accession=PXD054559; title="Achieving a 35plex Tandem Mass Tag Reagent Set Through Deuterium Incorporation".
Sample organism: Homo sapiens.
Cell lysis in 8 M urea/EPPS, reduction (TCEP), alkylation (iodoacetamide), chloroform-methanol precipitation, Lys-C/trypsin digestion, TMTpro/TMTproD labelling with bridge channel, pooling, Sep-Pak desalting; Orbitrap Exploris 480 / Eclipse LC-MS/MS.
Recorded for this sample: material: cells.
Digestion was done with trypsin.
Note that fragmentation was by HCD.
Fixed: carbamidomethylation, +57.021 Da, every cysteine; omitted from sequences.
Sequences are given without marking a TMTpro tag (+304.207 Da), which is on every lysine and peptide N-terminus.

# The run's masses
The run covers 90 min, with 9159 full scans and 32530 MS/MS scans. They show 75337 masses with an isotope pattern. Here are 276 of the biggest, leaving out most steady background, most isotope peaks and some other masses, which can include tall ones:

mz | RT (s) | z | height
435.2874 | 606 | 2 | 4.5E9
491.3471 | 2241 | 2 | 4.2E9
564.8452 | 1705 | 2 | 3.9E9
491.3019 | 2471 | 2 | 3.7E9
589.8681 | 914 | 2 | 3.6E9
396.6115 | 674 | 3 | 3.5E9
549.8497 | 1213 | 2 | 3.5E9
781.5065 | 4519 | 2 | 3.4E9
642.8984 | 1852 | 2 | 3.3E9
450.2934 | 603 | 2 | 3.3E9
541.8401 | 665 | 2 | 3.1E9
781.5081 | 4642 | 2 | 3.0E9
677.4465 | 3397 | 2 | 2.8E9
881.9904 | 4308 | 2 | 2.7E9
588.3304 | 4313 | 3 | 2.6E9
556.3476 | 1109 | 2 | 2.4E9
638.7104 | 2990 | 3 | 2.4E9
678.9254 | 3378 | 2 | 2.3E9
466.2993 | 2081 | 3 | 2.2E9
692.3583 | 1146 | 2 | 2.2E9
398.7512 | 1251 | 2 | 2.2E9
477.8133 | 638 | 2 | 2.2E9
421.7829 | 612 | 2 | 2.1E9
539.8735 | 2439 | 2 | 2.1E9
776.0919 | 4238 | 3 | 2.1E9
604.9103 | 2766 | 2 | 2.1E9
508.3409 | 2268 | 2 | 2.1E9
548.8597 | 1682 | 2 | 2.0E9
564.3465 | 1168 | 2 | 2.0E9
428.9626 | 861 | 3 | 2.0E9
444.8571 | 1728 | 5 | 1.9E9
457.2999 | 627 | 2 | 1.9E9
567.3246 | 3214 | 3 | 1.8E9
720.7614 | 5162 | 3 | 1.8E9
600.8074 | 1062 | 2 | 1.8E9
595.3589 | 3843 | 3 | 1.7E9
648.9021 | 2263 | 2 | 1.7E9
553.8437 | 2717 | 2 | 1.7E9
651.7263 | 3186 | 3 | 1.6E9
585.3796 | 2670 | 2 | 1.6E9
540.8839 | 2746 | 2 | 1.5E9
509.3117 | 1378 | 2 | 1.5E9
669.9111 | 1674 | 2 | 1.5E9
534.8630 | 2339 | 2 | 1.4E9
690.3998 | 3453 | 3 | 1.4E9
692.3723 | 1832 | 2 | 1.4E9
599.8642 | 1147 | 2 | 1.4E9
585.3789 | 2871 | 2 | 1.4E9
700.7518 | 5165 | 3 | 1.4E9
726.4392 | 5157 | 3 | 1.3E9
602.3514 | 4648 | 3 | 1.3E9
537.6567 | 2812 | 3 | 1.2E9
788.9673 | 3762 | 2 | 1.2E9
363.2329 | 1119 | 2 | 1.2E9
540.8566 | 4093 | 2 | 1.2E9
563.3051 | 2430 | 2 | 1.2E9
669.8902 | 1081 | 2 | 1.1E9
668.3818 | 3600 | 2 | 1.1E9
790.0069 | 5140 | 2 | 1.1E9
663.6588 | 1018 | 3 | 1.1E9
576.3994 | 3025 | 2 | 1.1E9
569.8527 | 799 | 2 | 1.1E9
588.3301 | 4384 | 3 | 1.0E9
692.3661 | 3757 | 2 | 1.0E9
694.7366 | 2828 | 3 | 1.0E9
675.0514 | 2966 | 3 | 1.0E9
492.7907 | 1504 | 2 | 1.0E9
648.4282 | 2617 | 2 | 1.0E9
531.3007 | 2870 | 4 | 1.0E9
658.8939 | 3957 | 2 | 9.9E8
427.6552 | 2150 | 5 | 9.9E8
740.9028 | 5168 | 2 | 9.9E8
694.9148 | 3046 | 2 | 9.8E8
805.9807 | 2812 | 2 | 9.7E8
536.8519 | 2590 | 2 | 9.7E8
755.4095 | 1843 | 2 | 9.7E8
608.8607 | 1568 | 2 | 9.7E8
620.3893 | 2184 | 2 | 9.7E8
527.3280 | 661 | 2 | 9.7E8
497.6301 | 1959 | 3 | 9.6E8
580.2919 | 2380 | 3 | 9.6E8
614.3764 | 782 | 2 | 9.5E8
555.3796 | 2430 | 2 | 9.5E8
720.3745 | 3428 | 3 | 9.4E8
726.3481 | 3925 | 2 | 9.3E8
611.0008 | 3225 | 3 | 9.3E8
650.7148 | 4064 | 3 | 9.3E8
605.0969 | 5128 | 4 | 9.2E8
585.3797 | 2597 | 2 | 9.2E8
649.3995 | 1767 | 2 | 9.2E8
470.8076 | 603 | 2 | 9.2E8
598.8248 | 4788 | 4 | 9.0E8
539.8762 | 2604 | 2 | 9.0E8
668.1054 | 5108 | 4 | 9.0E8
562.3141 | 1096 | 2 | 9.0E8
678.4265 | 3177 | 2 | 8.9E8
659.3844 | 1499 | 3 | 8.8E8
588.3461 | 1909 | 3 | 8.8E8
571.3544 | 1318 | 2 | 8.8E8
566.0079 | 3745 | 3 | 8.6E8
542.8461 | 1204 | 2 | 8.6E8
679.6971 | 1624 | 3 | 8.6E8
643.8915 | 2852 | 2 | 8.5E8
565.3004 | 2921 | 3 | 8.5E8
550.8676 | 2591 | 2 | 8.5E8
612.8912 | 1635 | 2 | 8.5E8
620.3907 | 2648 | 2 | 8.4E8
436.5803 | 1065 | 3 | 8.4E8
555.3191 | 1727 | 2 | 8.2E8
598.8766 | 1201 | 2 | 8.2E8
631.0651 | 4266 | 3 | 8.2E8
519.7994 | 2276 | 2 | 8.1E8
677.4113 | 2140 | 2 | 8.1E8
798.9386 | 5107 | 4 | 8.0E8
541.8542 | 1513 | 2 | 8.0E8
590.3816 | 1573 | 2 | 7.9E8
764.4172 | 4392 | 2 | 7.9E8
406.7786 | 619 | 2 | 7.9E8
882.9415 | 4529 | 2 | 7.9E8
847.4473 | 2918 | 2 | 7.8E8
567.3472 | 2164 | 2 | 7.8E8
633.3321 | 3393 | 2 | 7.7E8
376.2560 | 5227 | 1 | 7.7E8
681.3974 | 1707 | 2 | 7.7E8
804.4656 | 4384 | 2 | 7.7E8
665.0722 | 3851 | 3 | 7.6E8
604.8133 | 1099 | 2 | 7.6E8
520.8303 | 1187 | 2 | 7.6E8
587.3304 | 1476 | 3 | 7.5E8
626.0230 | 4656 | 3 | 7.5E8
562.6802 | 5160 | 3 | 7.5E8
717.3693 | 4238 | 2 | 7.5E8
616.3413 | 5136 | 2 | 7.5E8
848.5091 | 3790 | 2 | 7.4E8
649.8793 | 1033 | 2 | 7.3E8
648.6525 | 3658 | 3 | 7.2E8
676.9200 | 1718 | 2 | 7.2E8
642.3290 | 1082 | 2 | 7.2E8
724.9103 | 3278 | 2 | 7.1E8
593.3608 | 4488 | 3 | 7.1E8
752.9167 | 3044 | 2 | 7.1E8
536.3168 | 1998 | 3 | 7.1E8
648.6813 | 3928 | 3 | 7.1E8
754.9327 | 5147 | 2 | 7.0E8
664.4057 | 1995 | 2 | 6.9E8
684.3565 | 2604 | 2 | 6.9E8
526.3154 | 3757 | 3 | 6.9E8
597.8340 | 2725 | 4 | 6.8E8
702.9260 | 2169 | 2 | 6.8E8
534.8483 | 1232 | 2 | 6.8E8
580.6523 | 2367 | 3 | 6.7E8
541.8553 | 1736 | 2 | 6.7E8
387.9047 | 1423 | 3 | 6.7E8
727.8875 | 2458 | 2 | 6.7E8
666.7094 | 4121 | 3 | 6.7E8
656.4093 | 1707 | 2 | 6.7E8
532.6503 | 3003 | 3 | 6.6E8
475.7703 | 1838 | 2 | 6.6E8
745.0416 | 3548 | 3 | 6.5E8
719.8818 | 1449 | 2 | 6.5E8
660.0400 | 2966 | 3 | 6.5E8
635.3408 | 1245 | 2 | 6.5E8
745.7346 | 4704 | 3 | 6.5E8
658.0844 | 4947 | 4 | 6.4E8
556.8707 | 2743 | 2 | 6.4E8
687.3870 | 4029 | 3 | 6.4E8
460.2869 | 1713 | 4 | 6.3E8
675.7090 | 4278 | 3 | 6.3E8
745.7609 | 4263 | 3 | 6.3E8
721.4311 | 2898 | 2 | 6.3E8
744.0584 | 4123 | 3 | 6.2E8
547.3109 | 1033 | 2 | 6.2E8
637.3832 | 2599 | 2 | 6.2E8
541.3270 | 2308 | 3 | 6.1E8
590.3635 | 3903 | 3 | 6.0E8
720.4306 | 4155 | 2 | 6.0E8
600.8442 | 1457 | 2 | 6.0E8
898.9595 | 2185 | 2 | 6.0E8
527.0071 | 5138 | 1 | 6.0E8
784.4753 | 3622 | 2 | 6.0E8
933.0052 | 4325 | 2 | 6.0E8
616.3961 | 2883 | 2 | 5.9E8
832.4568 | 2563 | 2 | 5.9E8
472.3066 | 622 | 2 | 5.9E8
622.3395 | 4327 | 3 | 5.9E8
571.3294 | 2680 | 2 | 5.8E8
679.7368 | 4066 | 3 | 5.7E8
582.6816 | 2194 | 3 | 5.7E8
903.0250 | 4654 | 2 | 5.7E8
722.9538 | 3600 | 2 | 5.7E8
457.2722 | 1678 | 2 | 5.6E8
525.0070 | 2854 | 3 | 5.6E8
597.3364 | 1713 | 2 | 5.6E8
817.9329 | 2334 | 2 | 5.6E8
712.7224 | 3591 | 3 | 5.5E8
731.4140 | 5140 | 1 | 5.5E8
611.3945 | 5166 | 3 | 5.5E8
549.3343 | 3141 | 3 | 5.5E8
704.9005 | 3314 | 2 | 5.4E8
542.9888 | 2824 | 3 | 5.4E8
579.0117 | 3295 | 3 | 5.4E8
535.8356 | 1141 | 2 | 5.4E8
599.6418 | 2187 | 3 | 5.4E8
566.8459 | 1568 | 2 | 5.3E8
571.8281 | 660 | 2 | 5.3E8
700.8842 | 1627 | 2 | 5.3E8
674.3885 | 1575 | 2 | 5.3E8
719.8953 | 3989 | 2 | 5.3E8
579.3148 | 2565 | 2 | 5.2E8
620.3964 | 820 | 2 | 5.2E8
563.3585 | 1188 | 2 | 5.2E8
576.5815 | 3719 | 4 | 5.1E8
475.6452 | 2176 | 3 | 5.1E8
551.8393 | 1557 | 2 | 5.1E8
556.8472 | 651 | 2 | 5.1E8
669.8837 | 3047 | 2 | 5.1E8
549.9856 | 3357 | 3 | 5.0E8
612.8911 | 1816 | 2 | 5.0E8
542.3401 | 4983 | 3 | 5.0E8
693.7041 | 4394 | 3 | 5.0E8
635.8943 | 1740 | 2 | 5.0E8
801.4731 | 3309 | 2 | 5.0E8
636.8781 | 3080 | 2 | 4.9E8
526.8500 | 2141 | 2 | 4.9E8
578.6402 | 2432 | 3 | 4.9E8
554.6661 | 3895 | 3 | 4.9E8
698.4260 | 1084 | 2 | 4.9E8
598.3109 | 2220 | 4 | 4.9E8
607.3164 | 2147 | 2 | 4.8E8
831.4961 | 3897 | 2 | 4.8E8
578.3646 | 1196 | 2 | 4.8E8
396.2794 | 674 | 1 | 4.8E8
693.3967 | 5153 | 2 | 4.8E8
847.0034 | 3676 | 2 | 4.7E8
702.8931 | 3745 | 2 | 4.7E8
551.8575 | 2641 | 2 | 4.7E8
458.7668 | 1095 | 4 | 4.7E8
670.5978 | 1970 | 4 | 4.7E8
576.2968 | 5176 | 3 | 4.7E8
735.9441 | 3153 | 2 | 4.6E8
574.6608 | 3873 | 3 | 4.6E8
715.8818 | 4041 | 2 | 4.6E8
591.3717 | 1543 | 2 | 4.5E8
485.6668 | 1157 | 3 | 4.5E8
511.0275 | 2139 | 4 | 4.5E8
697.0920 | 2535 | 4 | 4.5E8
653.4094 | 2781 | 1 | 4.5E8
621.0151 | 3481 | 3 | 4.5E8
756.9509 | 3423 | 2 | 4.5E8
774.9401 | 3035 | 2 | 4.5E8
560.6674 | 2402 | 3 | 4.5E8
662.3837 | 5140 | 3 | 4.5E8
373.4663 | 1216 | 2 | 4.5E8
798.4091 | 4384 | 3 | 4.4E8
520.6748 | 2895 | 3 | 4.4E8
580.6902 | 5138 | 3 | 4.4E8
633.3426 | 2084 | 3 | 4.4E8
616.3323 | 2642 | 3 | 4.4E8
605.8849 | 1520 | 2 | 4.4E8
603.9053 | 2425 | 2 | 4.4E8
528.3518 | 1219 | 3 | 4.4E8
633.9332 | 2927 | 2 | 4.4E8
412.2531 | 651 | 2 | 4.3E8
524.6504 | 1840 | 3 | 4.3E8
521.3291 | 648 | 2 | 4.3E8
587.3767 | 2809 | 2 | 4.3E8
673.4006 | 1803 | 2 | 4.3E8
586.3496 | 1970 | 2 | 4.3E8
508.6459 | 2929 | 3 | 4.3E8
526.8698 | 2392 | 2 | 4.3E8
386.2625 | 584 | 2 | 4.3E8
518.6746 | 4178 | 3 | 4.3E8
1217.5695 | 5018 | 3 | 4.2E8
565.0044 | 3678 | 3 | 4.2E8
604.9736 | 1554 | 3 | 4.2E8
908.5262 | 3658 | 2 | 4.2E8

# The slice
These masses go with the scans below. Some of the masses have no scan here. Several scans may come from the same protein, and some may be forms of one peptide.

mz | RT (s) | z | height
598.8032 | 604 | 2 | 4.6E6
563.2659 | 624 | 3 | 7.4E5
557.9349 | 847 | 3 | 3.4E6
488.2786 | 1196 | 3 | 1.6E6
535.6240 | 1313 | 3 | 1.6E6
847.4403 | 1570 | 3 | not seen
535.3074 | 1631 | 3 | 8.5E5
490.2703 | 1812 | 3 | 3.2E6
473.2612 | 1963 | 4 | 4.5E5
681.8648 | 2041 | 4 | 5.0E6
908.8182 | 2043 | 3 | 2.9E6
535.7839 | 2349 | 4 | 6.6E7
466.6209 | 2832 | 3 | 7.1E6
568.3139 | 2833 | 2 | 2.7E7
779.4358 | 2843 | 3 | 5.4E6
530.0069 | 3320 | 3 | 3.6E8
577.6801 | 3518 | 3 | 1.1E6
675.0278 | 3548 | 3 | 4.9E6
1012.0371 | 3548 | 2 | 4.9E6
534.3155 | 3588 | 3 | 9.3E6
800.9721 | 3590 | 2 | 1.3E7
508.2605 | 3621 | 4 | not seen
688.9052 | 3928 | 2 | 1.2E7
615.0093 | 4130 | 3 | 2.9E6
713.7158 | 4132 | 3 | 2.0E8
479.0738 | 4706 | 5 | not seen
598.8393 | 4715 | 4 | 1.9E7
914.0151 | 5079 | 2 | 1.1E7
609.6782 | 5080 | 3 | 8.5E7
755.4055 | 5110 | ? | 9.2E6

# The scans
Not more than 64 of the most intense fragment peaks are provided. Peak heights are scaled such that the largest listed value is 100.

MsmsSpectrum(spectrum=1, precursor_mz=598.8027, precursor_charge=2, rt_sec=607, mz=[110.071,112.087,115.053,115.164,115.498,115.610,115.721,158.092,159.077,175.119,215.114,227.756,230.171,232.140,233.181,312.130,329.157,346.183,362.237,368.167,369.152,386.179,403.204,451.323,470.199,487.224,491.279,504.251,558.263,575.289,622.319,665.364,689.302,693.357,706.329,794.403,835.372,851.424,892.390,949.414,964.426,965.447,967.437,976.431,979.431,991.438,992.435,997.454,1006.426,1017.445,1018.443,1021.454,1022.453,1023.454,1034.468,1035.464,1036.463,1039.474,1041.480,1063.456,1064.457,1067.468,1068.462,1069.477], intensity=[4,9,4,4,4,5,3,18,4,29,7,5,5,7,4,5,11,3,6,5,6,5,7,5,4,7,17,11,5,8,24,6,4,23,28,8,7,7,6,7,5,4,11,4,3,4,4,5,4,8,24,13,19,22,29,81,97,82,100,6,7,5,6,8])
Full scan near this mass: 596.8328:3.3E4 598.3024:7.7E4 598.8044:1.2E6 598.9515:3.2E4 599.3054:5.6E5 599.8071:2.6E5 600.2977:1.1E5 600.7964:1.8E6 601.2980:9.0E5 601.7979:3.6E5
First choice: GEMATGNGR 99%
Labelled peaks:
112.087 imm. R-17
158.092 y1-17
175.119 y1
215.114 y2-17
232.140 y2
329.157 y3-17
346.183 y3
362.237 b1
386.179 y4-17
403.204 y4
487.224 y5-17
491.279 b2
504.251 y5
558.263 y6-17
575.289 y6
622.319 b3
665.364 a4
689.302 y7-17
693.357 b4
706.329 y7
794.403 b5
835.372 y8
851.424 b6

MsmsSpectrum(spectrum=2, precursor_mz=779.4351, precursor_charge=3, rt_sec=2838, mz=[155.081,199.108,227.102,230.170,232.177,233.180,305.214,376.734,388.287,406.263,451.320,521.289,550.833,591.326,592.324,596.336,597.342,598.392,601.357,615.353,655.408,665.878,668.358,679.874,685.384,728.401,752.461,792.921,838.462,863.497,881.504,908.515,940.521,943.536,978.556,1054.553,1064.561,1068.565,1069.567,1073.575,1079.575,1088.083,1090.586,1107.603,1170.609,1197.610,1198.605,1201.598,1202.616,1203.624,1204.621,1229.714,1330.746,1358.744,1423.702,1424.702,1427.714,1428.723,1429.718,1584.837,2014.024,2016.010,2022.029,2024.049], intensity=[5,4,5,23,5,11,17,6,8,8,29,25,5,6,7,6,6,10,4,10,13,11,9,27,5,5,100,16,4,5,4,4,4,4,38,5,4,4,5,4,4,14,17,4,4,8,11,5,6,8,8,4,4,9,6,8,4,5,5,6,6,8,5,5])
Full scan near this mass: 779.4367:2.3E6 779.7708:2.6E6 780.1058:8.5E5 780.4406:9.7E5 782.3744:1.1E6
First choice: TDFKEEPEPGFK 99%
Labelled peaks:
155.081 internal-PG
199.108 internal-EP-28
227.102 internal-EP
305.214 intact tag
376.734 y4^2+
406.263 b1
451.320 y1
521.289 b2
550.833 b4^2+
598.392 y2
615.353 b5^2+
655.408 y3
668.358 b3
679.874 b6^2+
728.401 b7^2+
752.461 y4
792.921 b8^2+
838.462 internal-FKEE
863.497 y5-18
881.504 y5
908.515 y10^2+
978.556 y6
1107.603 y7
1330.746 a6
1358.744 b6
1584.837 b8

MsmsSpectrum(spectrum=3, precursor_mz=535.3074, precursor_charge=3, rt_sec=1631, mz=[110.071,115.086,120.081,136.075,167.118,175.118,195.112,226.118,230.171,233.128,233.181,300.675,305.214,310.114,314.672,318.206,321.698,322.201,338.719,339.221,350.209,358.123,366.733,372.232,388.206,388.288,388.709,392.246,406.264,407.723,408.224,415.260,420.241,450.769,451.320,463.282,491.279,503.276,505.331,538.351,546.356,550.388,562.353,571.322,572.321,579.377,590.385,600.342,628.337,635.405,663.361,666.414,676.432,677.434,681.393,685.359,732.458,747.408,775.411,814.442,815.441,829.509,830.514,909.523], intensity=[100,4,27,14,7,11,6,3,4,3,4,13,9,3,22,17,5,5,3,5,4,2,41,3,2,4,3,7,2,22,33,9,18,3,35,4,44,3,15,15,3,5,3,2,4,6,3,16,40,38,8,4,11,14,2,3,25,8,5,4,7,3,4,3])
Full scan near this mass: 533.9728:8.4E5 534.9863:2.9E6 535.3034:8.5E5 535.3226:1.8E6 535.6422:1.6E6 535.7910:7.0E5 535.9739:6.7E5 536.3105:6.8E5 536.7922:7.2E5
First choice: DAHFPPPSK 99%
Labelled peaks:
110.071 imm. H
120.081 imm. F
167.118 internal-PP-28
195.112 internal-PP
305.214 intact tag
314.672 b3^2+
318.206 y3^2+
366.733 y4^2+
388.206 b4^2+
392.246 a1
415.260 y5^2+
420.241 b1
451.320 y1
463.282 a2
491.279 b2
538.351 y2
600.342 a3
628.337 b3
635.405 y3
732.458 y4
747.408 a4
775.411 b4
829.509 y5

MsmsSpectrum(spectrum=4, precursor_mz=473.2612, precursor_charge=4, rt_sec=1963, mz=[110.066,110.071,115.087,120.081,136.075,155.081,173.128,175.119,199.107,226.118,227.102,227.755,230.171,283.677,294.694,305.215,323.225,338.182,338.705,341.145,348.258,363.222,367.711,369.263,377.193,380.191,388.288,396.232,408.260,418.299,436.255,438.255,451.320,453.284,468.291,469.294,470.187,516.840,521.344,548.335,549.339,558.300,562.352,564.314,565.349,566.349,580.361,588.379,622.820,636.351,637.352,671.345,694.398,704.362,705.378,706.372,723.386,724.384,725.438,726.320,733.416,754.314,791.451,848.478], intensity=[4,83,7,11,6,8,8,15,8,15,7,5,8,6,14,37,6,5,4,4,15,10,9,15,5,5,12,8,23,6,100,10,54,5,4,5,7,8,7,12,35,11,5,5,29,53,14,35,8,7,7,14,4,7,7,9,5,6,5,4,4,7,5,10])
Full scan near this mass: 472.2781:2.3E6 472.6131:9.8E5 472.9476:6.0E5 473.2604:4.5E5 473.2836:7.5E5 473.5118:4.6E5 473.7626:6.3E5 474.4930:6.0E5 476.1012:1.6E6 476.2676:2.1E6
First choice: MIPENEFHHK 90%
Labelled peaks:
110.071 imm. H
120.081 imm. F
199.107 internal-PE-28
227.102 internal-PE
294.694 y2^2+
305.215 intact tag
341.145 internal-PEN
363.222 y3^2+
408.260 a1
436.255 b1
451.320 y1
470.187 internal-PENE
521.344 a2
549.339 b2
558.300 y6^2+
588.379 y2
622.820 y7^2+
671.345 y8^2+
725.438 y3
754.314 internal-PENEFH

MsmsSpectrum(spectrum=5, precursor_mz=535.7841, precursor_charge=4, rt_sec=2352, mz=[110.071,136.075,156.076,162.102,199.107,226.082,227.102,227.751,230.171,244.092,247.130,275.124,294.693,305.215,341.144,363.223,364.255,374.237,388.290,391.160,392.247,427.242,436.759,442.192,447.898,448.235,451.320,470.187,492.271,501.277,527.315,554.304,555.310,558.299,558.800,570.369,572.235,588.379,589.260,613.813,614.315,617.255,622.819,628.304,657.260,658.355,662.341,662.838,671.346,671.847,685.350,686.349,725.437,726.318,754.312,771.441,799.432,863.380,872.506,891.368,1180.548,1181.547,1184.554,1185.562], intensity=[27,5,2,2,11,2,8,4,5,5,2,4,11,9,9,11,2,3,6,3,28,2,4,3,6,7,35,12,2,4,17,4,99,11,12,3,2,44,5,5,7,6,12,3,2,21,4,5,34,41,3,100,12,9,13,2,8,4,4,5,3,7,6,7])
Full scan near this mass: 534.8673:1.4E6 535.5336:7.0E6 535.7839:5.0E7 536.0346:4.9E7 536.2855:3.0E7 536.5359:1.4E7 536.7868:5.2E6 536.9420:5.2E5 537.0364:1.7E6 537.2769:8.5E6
Against scan 4, this peptide measures about 250.09 Da heavier. The peaks in common include scan 4's y1, y2, y2^2+, y3, y3^2+, y6^2+, y7^2+ and y8^2+. Moved by the same mass: that scan's b1 to 686.349 (b3 here), b2 to 799.432 (b4 here).
First choice: SYMIPENEFHHK 99%
Labelled peaks:
110.071 imm. H
136.075 imm. Y
199.107 internal-PE-28
226.082 internal-EN-18
227.102 internal-PE
244.092 internal-EN
247.130 internal-HH-28
275.124 internal-HH
294.693 y2^2+
305.215 intact tag
341.144 internal-PEN
363.223 y3^2+
364.255 a1
391.160 internal-NEF
392.247 b1
436.759 y4^2+
447.898 y8^3+
448.235 y8^3+ isotope
451.320 y1
470.187 internal-PENE
492.271 y5-18^2+
501.277 y5^2+
527.315 a2
555.310 b2
558.299 y6^2+
558.800 y6^2+ isotope
570.369 y2-18
588.379 y2
613.813 y7-18^2+
614.315 y7-18^2+ isotope
617.255 internal-PENEF
622.819 y7^2+
658.355 a3
662.341 y8-18^2+
662.838 y8-17^2+
671.346 y8^2+
671.847 y8^2+ isotope
686.349 b3
725.437 y3
754.312 internal-PENEFH
771.441 a4
799.432 b4
872.506 y4

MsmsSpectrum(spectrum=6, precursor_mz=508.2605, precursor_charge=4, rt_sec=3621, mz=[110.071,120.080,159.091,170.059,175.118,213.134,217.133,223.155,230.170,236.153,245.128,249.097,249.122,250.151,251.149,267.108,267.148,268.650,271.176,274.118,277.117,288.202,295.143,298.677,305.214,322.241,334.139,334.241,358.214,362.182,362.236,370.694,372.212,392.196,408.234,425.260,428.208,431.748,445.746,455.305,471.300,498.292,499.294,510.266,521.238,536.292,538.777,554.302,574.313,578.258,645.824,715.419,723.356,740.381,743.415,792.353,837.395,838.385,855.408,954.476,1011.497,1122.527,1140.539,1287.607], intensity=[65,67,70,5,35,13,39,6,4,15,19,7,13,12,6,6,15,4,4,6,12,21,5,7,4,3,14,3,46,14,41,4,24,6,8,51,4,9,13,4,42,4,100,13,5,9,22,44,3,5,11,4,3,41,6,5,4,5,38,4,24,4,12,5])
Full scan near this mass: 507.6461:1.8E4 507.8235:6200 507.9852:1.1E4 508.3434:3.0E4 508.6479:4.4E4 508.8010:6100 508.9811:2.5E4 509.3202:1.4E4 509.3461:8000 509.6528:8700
First choice: GHPFFEGVDWEHIR 99%
Labelled peaks:
110.071 imm. H
120.080 imm. F
159.091 imm. W
175.118 y1
213.134 y3^2+
217.133 internal-PF-28
223.155 internal-HI-28
245.128 internal-PF
249.097 internal-EH-18
249.122 internal-FE-28
250.151 b2^2+
251.149 internal-HI
267.108 internal-EH
267.148 internal-FF-28
268.650 y4-18^2+
271.176 y2-17
277.117 internal-FE
288.202 y2
295.143 internal-FF
298.677 b3^2+
305.214 intact tag
334.139 internal-FEG
334.241 a1
362.182 y5-17^2+
362.236 b1
370.694 y5^2+
372.212 b4^2+
392.196 internal-PFF
408.234 y3-17
425.260 y3
428.208 y6^2+
445.746 b5^2+
471.300 a2
499.294 b2
510.266 b6^2+
521.238 internal-PFFE
536.292 y4-18
538.777 b7^2+
554.302 y4
578.258 internal-PFFEG
645.824 b9^2+
715.419 a4
723.356 y5-17
740.381 y5
743.415 b4
837.395 y6-18
838.385 y6-17
855.408 y6
954.476 y7
1011.497 y8
1122.527 y9-18
1140.539 y9
1287.607 y10

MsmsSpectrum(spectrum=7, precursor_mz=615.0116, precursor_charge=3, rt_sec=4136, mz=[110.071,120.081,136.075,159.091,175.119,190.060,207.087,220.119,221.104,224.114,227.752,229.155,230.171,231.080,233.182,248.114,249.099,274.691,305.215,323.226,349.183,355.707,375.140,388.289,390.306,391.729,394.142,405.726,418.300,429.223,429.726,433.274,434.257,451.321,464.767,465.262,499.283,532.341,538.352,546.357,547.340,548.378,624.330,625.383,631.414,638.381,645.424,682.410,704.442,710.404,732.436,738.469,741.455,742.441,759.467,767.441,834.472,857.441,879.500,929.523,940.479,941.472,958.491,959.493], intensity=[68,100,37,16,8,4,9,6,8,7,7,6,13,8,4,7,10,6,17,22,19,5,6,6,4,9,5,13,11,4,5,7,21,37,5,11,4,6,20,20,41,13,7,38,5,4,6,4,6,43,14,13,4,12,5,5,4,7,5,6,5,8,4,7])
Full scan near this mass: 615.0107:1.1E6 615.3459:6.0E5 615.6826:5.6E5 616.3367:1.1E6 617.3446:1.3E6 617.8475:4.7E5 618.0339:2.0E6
First choice: EIYM[Oxidation]TFLSSK 99%
Labelled peaks:
120.081 imm. F
136.075 imm. Y
305.215 intact tag
434.257 b1
451.321 y1
538.352 y2
547.340 b2
625.383 y3
682.410 a3
710.404 b3
738.469 y4
857.441 b4
940.479 b5-18
958.491 b5

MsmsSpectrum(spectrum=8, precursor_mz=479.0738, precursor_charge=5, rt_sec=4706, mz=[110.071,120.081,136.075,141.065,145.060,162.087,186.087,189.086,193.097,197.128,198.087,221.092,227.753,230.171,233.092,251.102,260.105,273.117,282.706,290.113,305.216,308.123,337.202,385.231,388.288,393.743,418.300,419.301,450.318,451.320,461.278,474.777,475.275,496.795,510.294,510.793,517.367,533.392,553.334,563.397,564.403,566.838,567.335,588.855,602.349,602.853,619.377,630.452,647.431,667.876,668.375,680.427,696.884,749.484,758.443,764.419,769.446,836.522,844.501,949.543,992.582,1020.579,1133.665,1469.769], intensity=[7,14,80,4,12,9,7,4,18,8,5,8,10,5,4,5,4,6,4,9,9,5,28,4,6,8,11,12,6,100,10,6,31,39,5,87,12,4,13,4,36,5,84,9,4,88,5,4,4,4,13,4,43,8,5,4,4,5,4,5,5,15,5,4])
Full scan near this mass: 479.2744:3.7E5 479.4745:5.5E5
First choice: RPDLYALAMGYSGQLK 99%
Labelled peaks:
136.075 imm. Y
145.060 internal-SG
186.087 internal-GQ
193.097 internal-GY-28
221.092 internal-GY
233.092 internal-YS-18
251.102 internal-YS
260.105 internal-AMG
273.117 internal-SGQ
282.706 y2^2+
290.113 internal-GYS-18
305.216 intact tag
308.123 internal-GYS
337.202 b3^2+
385.231 b4-17^2+
393.743 b4^2+
451.320 y1
461.278 internal-LYAL
475.275 b5^2+
510.793 b6^2+
564.403 y2
567.335 b7^2+
602.853 b8^2+
668.375 b9^2+
696.884 b10^2+
749.484 y4
769.446 b4-17
836.522 y5
949.543 b5
992.582 a6
1020.579 b6
1133.665 b7

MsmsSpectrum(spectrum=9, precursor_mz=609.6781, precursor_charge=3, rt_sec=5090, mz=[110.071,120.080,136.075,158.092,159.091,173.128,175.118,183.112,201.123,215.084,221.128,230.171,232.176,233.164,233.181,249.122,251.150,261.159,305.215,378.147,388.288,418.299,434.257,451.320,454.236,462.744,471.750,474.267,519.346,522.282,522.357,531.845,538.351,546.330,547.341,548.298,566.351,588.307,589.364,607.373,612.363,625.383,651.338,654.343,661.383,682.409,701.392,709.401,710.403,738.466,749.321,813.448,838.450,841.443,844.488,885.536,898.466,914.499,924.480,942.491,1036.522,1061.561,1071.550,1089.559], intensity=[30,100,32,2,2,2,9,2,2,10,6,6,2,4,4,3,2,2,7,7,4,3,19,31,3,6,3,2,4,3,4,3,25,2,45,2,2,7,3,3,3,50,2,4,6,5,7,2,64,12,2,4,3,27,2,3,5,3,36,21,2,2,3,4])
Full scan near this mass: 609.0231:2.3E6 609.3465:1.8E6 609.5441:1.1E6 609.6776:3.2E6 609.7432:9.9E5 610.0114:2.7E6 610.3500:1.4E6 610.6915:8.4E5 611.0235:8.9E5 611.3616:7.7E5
Against scan 7, the neutral mass is about 16.00 Da lighter. The peaks in common include that scan's b1, b2, b3, y1, y2, y3 and y4. Moved by the same mass: that scan's b4 to 841.443, b5 to 942.491.
First choice: EIYMTFLSSK 99%
Labelled peaks:
120.080 imm. F
136.075 imm. Y
173.128 internal-LS-28
183.112 internal-LS-18
201.123 internal-LS
221.128 internal-TF-28
233.164 internal-FL-28
249.122 internal-TF
261.159 internal-FL
305.215 intact tag
434.257 b1
451.320 y1
519.346 a2
538.351 y2
547.341 b2
607.373 y3-18
625.383 y3
682.409 a3
710.403 b3
738.466 y4
813.448 a4
841.443 b4
885.536 y5
914.499 a5
924.480 b5-18
942.491 b5
1061.561 a6
1071.550 b6-18
1089.559 b6

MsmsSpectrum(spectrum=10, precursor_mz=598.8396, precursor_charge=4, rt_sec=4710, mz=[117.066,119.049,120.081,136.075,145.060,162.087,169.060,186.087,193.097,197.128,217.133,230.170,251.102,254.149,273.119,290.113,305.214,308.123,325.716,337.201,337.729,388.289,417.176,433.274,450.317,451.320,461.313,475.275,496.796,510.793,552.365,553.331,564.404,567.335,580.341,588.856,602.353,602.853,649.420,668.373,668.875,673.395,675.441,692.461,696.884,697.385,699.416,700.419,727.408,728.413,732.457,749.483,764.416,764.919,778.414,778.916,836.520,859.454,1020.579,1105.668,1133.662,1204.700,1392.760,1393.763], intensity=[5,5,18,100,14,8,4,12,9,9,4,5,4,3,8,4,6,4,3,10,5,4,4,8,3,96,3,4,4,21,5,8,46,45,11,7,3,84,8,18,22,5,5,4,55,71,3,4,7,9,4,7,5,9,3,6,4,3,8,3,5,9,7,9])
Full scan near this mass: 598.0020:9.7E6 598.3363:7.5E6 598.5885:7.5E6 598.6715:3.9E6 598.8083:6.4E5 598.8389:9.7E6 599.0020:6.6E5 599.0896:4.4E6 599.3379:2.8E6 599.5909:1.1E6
First choice: RPDLYALAMGYSGQLK selected as M+1 99%
Labelled peaks:
117.066 internal-SG-28
136.075 imm. Y
145.060 internal-SG
186.087 internal-GQ
251.102 internal-YS
273.119 internal-SGQ
290.113 internal-GYS-18
305.214 intact tag
308.123 internal-GYS
337.201 b3^2+
451.320 y1
461.313 b1
475.275 b5^2+
510.793 b6^2+
564.404 y2
567.335 b7^2+
602.853 b8^2+
668.373 b9^2+
668.875 b9^2+ isotope
673.395 b3
675.441 y3-17
692.461 y3
696.884 b10^2+
697.385 b10^2+ isotope
732.457 y4-17
749.483 y4
778.414 b11^2+
778.916 b11^2+ isotope
836.520 y5
1020.579 b6
1105.668 a7
1133.662 b7
1204.700 b8
1392.760 b10
1393.763 b10 isotope

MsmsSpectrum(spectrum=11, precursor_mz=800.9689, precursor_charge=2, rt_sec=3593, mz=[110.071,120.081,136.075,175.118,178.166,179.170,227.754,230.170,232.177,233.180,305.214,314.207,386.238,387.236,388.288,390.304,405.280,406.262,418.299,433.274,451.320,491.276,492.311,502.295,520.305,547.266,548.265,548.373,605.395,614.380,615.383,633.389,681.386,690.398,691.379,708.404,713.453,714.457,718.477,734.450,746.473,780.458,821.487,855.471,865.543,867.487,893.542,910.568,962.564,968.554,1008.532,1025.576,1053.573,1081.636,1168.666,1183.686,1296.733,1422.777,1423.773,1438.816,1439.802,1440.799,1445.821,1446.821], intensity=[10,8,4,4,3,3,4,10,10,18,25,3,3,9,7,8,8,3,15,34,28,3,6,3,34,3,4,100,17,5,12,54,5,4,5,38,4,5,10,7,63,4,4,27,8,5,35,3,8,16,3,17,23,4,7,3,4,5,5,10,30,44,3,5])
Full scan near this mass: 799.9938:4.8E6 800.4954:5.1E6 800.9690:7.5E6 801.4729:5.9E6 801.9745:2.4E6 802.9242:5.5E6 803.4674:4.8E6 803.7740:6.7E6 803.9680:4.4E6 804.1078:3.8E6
First choice: QSLLFCPK 99%
Labelled peaks:
120.081 imm. F
305.214 intact tag
314.207 internal-SLL
405.280 a1
433.274 b1
451.320 y1
492.311 a2
502.295 b2-18
520.305 b2
548.373 y2
605.395 a3
615.383 b3-18
633.389 b3
691.379 y3-17
708.404 y3
718.477 a4
746.473 b4
855.471 y4
865.543 a5
893.542 b5
968.554 y5
1025.576 a6
1053.573 b6
1081.636 y6
1168.666 y7

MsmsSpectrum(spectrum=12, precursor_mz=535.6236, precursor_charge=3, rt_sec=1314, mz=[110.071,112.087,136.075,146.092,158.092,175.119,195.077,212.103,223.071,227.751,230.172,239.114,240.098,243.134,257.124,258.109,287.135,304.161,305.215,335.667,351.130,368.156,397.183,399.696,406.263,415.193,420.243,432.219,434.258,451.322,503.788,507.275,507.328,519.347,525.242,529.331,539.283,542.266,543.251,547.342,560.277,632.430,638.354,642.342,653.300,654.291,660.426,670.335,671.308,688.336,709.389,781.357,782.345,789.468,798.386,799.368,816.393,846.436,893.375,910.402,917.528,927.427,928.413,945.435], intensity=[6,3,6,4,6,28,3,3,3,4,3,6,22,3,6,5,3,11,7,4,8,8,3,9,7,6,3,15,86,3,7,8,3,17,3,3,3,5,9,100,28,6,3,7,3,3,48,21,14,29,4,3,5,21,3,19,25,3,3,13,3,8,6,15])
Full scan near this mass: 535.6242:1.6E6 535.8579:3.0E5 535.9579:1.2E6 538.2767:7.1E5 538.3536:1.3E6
First choice: EILEQQQQER 99%
Labelled peaks:
112.087 imm. R-17
158.092 y1-17
175.119 y1
240.098 internal-EQ-18
243.134 internal-LE
257.124 internal-QQ
258.109 internal-EQ
287.135 y2-17
304.161 y2
305.215 intact tag
335.667 y5-18^2+
399.696 y6-18^2+
406.263 a1
415.193 y3-17
432.219 y3
434.258 b1
519.347 a2
529.331 b2-18
542.266 y4-18
543.251 y4-17
547.342 b2
560.277 y4
632.430 a3
660.426 b3
670.335 y5-18
671.308 y5-17
688.336 y5
789.468 b4
798.386 y6-18
799.368 y6-17
816.393 y6
917.528 b5
927.427 y7-18
928.413 y7-17
945.435 y7

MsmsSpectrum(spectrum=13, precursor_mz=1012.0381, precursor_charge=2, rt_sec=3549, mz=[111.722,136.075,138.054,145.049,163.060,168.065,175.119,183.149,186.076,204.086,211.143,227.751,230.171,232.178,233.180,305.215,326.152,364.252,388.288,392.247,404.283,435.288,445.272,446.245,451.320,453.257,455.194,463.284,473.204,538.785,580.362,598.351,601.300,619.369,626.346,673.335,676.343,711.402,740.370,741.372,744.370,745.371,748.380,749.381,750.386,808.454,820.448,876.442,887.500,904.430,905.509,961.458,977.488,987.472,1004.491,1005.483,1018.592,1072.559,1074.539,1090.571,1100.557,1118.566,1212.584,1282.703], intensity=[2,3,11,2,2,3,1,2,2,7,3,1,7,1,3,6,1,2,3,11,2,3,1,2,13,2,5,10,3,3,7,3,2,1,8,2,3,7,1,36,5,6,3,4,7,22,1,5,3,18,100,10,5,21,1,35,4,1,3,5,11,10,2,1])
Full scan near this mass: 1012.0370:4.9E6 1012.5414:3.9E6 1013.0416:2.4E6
First choice: SAYDYTIPPMEK 99%
Labelled peaks:
136.075 imm. Y
183.149 internal-IP-28
211.143 internal-IP
305.215 intact tag
326.152 internal-PPM
364.252 a1
392.247 b1
435.288 a2
445.272 b2-18
451.320 y1
455.194 internal-PPME
463.284 b2
580.362 y2
598.351 a3
626.346 b3
711.402 y3
741.372 b4
808.454 y4
876.442 a5
887.500 y5-18
904.430 b5
905.509 y5
977.488 a6
987.472 b6-18
1005.483 b6
1018.592 y6
1090.571 a7
1100.557 b7-18
1118.566 b7
1282.703 y8

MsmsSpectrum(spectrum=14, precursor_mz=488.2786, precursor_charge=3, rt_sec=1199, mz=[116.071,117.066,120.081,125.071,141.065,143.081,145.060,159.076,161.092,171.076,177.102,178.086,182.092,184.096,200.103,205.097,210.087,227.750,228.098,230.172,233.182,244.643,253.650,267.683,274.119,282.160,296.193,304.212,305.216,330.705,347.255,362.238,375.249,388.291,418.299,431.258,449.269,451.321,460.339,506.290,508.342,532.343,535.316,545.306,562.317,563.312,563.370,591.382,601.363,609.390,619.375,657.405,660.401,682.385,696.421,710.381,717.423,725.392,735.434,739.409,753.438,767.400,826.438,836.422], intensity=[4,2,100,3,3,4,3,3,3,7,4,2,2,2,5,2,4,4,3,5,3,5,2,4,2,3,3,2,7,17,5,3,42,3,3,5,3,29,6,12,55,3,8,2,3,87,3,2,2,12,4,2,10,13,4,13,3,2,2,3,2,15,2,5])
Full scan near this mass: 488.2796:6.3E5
First choice: GSGGFGSTGK 99%
Labelled peaks:
117.066 internal-SG-28
120.081 imm. F
141.065 internal-TG-18
145.060 internal-SG
159.076 internal-TG
177.102 internal-GF-28
205.097 internal-GF
296.193 y3-18^2+
305.216 intact tag
362.238 b1
431.258 b2-18
449.269 b2
451.321 y1
506.290 b3
508.342 y2
535.316 a4
545.306 b4-18
563.312 b4
591.382 y3-18
609.390 y3
682.385 a5
696.421 y4
710.381 b5
735.434 y5-18
739.409 a6
753.438 y5
767.400 b6
836.422 b7-18

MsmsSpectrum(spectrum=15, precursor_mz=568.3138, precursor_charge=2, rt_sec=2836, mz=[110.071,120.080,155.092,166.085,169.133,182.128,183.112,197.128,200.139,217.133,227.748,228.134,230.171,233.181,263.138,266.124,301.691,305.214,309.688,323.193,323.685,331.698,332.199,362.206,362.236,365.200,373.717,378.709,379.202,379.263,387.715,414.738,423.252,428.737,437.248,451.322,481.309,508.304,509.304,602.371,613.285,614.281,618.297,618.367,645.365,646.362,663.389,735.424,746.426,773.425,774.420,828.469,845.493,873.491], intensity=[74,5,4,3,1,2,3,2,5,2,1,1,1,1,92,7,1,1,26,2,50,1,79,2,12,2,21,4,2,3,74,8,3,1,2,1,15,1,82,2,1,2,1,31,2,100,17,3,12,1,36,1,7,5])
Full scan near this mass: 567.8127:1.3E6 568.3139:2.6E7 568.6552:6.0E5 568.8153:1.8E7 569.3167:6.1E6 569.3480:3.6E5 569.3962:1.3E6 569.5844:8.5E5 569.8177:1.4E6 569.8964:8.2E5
First choice: GFHQVPF 98%
Labelled peaks:
110.071 imm. H
120.080 imm. F
166.085 y1
169.133 internal-VP-28
197.128 internal-VP
200.139 internal-QV-28
228.134 internal-QV
263.138 y2
266.124 internal-HQ
305.214 intact tag
362.206 y3
362.236 b1
378.709 b4-18^2+
379.202 b4-17^2+
387.715 b4^2+
428.737 b5-17^2+
437.248 b5^2+
481.309 a2
509.304 b2
618.367 a3
646.362 b3
746.426 a4
774.420 b4
845.493 a5
873.491 b5

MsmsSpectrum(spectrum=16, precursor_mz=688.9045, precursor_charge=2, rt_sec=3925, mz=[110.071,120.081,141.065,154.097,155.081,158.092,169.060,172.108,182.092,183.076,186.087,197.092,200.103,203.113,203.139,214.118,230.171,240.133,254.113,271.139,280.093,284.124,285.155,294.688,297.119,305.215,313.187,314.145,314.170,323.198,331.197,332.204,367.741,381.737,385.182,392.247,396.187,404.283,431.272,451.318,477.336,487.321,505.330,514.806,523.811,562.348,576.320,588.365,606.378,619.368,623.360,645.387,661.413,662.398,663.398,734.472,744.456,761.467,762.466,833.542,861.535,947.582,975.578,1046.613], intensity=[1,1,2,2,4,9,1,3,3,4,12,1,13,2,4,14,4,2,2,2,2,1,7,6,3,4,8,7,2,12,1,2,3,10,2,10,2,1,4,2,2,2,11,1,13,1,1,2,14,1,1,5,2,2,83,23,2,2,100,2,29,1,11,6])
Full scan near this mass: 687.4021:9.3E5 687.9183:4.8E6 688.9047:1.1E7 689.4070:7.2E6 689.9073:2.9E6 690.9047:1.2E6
First choice: SLTGVVNAQAL 99%
Labelled peaks:
158.092 internal-NA-28
172.108 internal-AQ-28
186.087 internal-NA
200.103 internal-AQ
203.139 y2
214.118 internal-VN
271.139 internal-AQA
285.155 internal-VNA
305.215 intact tag
313.187 y3-18
314.145 internal-NAQ
314.170 y3-17
331.197 y3
385.182 internal-NAQA
392.247 b1
477.336 a2
487.321 b2-18
505.330 b2
588.365 b3-18
606.378 b3
645.387 b4-18
663.398 b4
734.472 a5
744.456 b5-18
762.466 b5
833.542 a6
861.535 b6
947.582 a7
975.578 b7
1046.613 b8

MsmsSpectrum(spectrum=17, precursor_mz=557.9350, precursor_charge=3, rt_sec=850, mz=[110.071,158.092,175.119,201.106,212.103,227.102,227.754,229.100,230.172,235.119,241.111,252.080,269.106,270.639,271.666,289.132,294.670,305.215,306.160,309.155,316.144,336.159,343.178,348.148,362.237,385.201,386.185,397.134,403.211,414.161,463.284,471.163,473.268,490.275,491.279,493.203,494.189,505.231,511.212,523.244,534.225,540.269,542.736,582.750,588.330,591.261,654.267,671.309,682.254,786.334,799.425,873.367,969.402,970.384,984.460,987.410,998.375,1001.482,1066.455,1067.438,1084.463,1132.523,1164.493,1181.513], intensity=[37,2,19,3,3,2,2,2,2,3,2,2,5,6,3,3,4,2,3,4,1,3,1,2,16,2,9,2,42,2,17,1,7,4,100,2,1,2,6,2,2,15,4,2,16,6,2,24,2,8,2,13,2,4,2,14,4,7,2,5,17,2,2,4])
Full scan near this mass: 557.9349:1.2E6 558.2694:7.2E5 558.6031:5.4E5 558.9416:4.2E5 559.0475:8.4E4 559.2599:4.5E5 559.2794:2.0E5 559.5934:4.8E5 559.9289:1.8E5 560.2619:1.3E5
First choice: GEPPNSDMHPMR 99%
Labelled peaks:
110.071 imm. H
158.092 y1-17
175.119 y1
201.106 internal-PM-28
212.103 internal-PN
227.102 internal-EP
229.100 internal-PM
235.119 internal-HP
241.111 internal-MH-28
269.106 internal-MH
270.639 y4^2+
289.132 y2-17
305.215 intact tag
306.160 y2
309.155 internal-PPN
336.159 y5^2+
362.237 b1
385.201 y3-18
386.185 y3-17
403.211 y3
414.161 internal-PNSD
463.284 a2
471.163 internal-SDMH
473.268 b2-18
491.279 b2
511.212 internal-PPNSD
523.244 y4-17
534.225 y9-17^2+
540.269 y4
542.736 y9^2+
582.750 y10-17^2+
588.330 b3
591.261 y10^2+
671.309 y5
786.334 y6
799.425 b5
873.367 y7
969.402 y8-18
970.384 y8-17
984.460 b7-17
987.410 y8
1001.482 b7
1066.455 y9-18
1067.438 y9-17
1084.463 y9
1132.523 b8
1164.493 y10-17
1181.513 y10

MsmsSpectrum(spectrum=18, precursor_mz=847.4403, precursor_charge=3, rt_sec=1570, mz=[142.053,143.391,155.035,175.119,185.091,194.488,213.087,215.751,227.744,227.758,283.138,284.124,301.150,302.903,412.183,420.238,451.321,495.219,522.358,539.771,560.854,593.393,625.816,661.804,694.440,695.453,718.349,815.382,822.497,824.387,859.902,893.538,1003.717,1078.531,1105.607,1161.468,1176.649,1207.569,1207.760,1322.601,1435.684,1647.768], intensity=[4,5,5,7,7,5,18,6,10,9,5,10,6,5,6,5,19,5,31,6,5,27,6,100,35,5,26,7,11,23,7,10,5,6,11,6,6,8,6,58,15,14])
First choice: RTEEEEEDLPDAQTAAK 99%
Labelled peaks:
185.091 internal-PD-28
213.087 internal-PD
283.138 internal-AQT-18
284.124 internal-PDA
301.150 internal-AQT
412.183 internal-PDAQ
451.321 y1
522.358 y2
539.771 b6^2+
593.393 y3
661.804 b8^2+
694.440 y4
718.349 b9^2+
815.382 b11-18^2+
822.497 y5
824.387 b11^2+
859.902 b12^2+
893.538 y6
1078.531 b6
1105.607 y8
1207.569 b7
1322.601 b8
1435.684 b9
1647.768 b11

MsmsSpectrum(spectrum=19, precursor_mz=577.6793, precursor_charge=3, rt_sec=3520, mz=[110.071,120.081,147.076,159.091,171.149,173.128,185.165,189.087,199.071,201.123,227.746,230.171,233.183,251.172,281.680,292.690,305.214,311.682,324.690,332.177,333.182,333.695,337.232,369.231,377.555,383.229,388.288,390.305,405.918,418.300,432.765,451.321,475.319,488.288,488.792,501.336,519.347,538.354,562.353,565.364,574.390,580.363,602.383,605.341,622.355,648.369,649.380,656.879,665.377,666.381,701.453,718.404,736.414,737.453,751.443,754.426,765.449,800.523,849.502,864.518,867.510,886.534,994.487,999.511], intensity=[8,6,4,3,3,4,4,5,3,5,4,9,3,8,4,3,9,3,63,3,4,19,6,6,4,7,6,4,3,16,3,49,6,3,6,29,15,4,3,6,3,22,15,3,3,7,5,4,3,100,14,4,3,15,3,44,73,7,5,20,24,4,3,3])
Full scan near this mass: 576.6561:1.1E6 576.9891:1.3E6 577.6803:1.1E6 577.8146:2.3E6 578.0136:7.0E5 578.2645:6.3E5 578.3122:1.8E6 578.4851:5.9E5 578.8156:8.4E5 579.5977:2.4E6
First choice: LTM[Oxidation]VVLSSEK 99%
Labelled peaks:
173.128 internal-LS-28
201.123 internal-LS
281.680 y2-18^2+
305.214 intact tag
390.305 a1
418.300 b1
451.321 y1
501.336 b2-18
519.347 b2
562.353 y2-18
580.363 y2
602.383 b3-64
648.369 b3-18
649.380 y3-18
666.381 b3
701.453 b4-64
736.414 y4-18
737.453 a4
754.426 y4
765.449 b4
800.523 b5-64
849.502 y5-18
864.518 b5
867.510 y5

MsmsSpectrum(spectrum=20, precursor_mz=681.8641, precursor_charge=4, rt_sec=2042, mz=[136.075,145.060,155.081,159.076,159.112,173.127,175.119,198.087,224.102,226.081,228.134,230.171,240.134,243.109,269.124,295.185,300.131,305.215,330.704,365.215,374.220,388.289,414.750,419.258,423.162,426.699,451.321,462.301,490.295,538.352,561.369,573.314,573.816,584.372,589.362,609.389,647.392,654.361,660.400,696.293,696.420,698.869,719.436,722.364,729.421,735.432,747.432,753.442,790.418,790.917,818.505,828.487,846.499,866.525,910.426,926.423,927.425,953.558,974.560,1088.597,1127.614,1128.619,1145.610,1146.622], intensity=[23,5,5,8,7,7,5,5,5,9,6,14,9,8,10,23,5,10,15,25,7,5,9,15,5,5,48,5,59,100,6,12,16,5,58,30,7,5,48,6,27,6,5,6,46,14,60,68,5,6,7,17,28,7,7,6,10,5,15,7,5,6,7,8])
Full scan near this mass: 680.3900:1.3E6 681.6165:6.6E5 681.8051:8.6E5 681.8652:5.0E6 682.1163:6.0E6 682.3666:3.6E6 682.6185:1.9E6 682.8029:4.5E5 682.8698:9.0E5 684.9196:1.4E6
First choice: NAVASVQNGPGGGPSSSSIGSASK 99%
Labelled peaks:
145.060 internal-GS
155.081 internal-GP
159.076 internal-AS
228.134 internal-VQ
243.109 internal-QN
269.124 internal-NGP
300.131 internal-QNG
305.215 intact tag
419.258 b1
451.321 y1
462.301 a2
490.295 b2
538.352 y2
561.369 a3
589.362 b3
609.389 y3
660.400 b4
696.420 y4
719.436 a5
729.421 b5-18
735.432 y5-18
747.432 b5
753.442 y5
790.418 y15^2+
790.917 y15^2+ isotope
818.505 a6
828.487 b6-18
846.499 b6
866.525 y6
953.558 y7
974.560 b7
1088.597 b8
1127.614 y9
1128.619 y9 isotope

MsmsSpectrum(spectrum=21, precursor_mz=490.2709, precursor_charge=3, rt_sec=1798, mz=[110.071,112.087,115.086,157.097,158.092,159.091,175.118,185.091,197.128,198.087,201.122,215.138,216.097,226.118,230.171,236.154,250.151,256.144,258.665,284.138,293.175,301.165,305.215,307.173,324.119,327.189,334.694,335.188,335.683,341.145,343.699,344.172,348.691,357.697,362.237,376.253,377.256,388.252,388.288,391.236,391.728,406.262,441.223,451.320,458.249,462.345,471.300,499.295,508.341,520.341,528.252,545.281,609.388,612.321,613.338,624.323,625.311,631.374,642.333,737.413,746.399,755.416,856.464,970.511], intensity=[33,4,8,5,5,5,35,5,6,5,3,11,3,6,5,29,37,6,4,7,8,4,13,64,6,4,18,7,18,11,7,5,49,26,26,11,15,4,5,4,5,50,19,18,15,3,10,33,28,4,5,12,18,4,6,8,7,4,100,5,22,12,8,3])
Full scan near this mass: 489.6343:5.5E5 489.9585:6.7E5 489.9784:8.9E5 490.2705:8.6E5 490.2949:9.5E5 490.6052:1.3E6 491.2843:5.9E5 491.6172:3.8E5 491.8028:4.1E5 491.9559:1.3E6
First choice: GHNTLPSPWR 99%
Labelled peaks:
110.071 imm. H
112.087 imm. R-17
157.097 internal-PS-28
158.092 y1-17
159.091 imm. W
175.118 y1
185.091 internal-PS
197.128 internal-TL-18
198.087 internal-NT-18
215.138 internal-TL
216.097 internal-NT
250.151 b2^2+
256.144 internal-PW-28
284.138 internal-PW
305.215 intact tag
307.173 b3^2+
344.172 y2-17
348.691 b4-18^2+
357.697 b4^2+
362.237 b1
441.223 y3-17
458.249 y3
471.300 a2
499.295 b2
528.252 y4-17
545.281 y4
613.338 b3
624.323 y5-18
625.311 y5-17
642.333 y5
737.413 y6-18
755.416 y6
856.464 y7
970.511 y8

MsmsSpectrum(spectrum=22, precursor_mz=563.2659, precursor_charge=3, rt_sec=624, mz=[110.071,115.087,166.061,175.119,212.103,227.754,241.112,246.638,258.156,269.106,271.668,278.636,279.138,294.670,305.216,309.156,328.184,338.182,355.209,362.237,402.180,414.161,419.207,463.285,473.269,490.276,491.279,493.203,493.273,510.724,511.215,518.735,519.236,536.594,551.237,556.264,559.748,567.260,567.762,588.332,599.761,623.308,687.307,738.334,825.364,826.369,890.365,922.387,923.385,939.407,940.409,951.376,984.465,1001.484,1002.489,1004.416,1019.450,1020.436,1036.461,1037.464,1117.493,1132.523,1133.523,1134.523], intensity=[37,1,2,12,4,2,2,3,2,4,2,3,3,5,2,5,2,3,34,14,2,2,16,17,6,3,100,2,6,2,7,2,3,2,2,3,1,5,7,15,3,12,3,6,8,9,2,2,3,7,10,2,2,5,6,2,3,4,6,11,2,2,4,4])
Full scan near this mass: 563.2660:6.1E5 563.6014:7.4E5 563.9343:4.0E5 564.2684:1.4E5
Compared with scan 17, the neutral mass is about 15.99 Da heavier. The peaks in common include scan 17's b1, b2, b3, b7, b8 and y1. Shifted by that mass, divided by the ion's charge: that scan's y3 to 419.207, y4 to 556.264, y4^2+ to 278.636, y5 to 687.307.
First choice: GEPPNSDMHPM[Oxidation]R 99%
Labelled peaks:
110.071 imm. H
175.119 y1
212.103 internal-PN
241.112 internal-MH-28
246.638 y4-64^2+
258.156 y2-64
269.106 internal-MH
278.636 y4^2+
305.216 intact tag
309.156 internal-PPN
355.209 y3-64
362.237 b1
402.180 y3-17
414.161 internal-PNSD
419.207 y3
463.285 a2
473.269 b2-18
491.279 b2
493.203 y8-18^2+
511.215 internal-PPNSD
556.264 y4
588.332 b3
623.308 y5-64
687.307 y5
738.334 y6-64
825.364 y7-64
939.407 y8-64
984.465 b7-17
1001.484 b7
1002.489 b7 isotope
1036.461 y9-64
1132.523 b8

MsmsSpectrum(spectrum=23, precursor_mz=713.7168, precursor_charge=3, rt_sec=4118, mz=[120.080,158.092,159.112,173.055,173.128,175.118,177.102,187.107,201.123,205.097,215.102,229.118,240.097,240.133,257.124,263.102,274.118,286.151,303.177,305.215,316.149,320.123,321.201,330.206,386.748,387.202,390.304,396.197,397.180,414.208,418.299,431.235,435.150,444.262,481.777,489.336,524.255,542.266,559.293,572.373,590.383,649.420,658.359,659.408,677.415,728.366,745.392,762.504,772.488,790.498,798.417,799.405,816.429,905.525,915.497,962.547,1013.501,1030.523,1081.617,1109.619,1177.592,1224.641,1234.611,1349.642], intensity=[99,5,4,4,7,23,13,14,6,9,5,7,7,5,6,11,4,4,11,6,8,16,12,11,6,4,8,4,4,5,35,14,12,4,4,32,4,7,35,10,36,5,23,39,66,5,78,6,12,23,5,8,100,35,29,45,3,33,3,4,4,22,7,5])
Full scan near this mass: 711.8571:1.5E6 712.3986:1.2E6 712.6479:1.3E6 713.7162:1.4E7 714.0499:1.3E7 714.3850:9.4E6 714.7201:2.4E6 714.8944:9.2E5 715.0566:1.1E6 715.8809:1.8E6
First choice: IATSLDGFDVASVQQQR 99%
Labelled peaks:
120.080 imm. F
158.092 y1-17
159.112 internal-SV-28
173.055 internal-DG
173.128 internal-SL-28
175.118 y1
177.102 internal-GF-28
187.107 internal-SV
201.123 internal-SL
205.097 internal-GF
215.102 internal-DV
229.118 internal-LD
257.124 internal-QQ
263.102 internal-FD
286.151 y2-17
303.177 y2
305.215 intact tag
316.149 internal-SLD
320.123 internal-DGF
390.304 a1
414.208 y3-17
418.299 b1
431.235 y3
435.150 internal-DGFD
489.336 b2
542.266 y4-17
559.293 y4
572.373 b3-18
590.383 b3
649.420 a4
658.359 y5
659.408 b4-18
677.415 b4
728.366 y6-17
745.392 y6
762.504 a5
772.488 b5-18
790.498 b5
798.417 y7-18
799.405 y7-17
816.429 y7
905.525 b6
915.497 y8
962.547 b7
1013.501 y9-17
1030.523 y9
1081.617 a8
1109.619 b8
1177.592 y10
1224.641 b9
1234.611 y11
1349.642 y12

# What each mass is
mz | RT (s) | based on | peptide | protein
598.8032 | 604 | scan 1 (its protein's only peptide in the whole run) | GEMATGNGR | VBP1 (rests on one peptide)
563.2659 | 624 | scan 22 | GEPPNSDMHPM[Oxidation]R | STK26
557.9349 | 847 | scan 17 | GEPPNSDMHPMR | STK26
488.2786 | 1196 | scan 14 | GSGGFGSTGK | DUT
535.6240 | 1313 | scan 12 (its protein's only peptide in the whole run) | EILEQQQQER | ZNF277 (rests on one peptide)
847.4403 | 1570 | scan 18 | RTEEEEEDLPDAQTAAK | RGS10
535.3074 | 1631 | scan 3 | DAHFPPPSK | OCIAD2
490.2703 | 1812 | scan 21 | GHNTLPSPWR | QARS1
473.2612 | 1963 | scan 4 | MIPENEFHHK | THOC2
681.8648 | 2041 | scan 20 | NAVASVQNGPGGGPSSSSIGSASK | THOC2
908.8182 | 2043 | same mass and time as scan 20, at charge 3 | NAVASVQNGPGGGPSSSSIGSASK | THOC2
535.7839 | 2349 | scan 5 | SYMIPENEFHHK | THOC2
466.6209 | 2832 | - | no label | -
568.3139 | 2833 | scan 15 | GFHQVPF | QARS1
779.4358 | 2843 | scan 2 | TDFKEEPEPGFK | QARS1
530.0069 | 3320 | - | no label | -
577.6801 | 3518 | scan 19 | LTM[Oxidation]VVLSSEK | THOC2
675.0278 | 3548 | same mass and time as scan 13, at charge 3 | SAYDYTIPPMEK | DUT
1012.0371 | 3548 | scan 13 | SAYDYTIPPMEK | DUT
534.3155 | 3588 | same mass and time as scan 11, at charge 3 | QSLLFCPK | OCIAD2
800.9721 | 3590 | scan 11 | QSLLFCPK | OCIAD2
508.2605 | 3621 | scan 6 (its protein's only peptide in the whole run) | GHPFFEGVDWEHIR | STK38L (rests on one peptide)
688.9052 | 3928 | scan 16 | SLTGVVNAQAL | PHGDH
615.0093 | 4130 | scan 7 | EIYM[Oxidation]TFLSSK | RGS10
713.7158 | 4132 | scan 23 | IATSLDGFDVASVQQQR | PLIN3
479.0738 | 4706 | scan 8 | RPDLYALAMGYSGQLK | THOC2
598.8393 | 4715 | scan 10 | RPDLYALAMGYSGQLK selected as M+1 | THOC2
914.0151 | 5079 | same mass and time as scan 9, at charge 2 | EIYMTFLSSK | RGS10
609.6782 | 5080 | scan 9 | EIYMTFLSSK | RGS10
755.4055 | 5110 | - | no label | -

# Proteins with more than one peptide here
- Scans 2, 15 and 21: 3 peptides of Glutamine--tRNA ligase (QARS1, P47897). These scans cover residues 367-376, 602-608 and 617-628 of its 775 residues.
- Scans 3 and 11: 2 peptides of OCIA domain-containing protein 2 (OCIAD2, Q56VL3). These scans cover residues 13-29 of its 154 residues.
- Scans 4, 5, 8, 10, 19 and 20: 5 peptides of THO complex subunit 2 (THOC2, Q8NI27). These scans cover residues 313-322, 1159-1174, 1178-1189 and 1195-1218 of its 1593 residues.
- Scans 7, 9 and 18: 2 peptides of Regulator of G-protein signaling 10 (RGS10, O43665). These scans cover residues 92-101 and 157-173 of its 181 residues.
- Scans 13 and 14: 2 peptides of Deoxyuridine 5'-triphosphate nucleotidohydrolase, mitochondrial (DUT, P33316). These scans cover residues 140-151 and 242-251 of its 252 residues.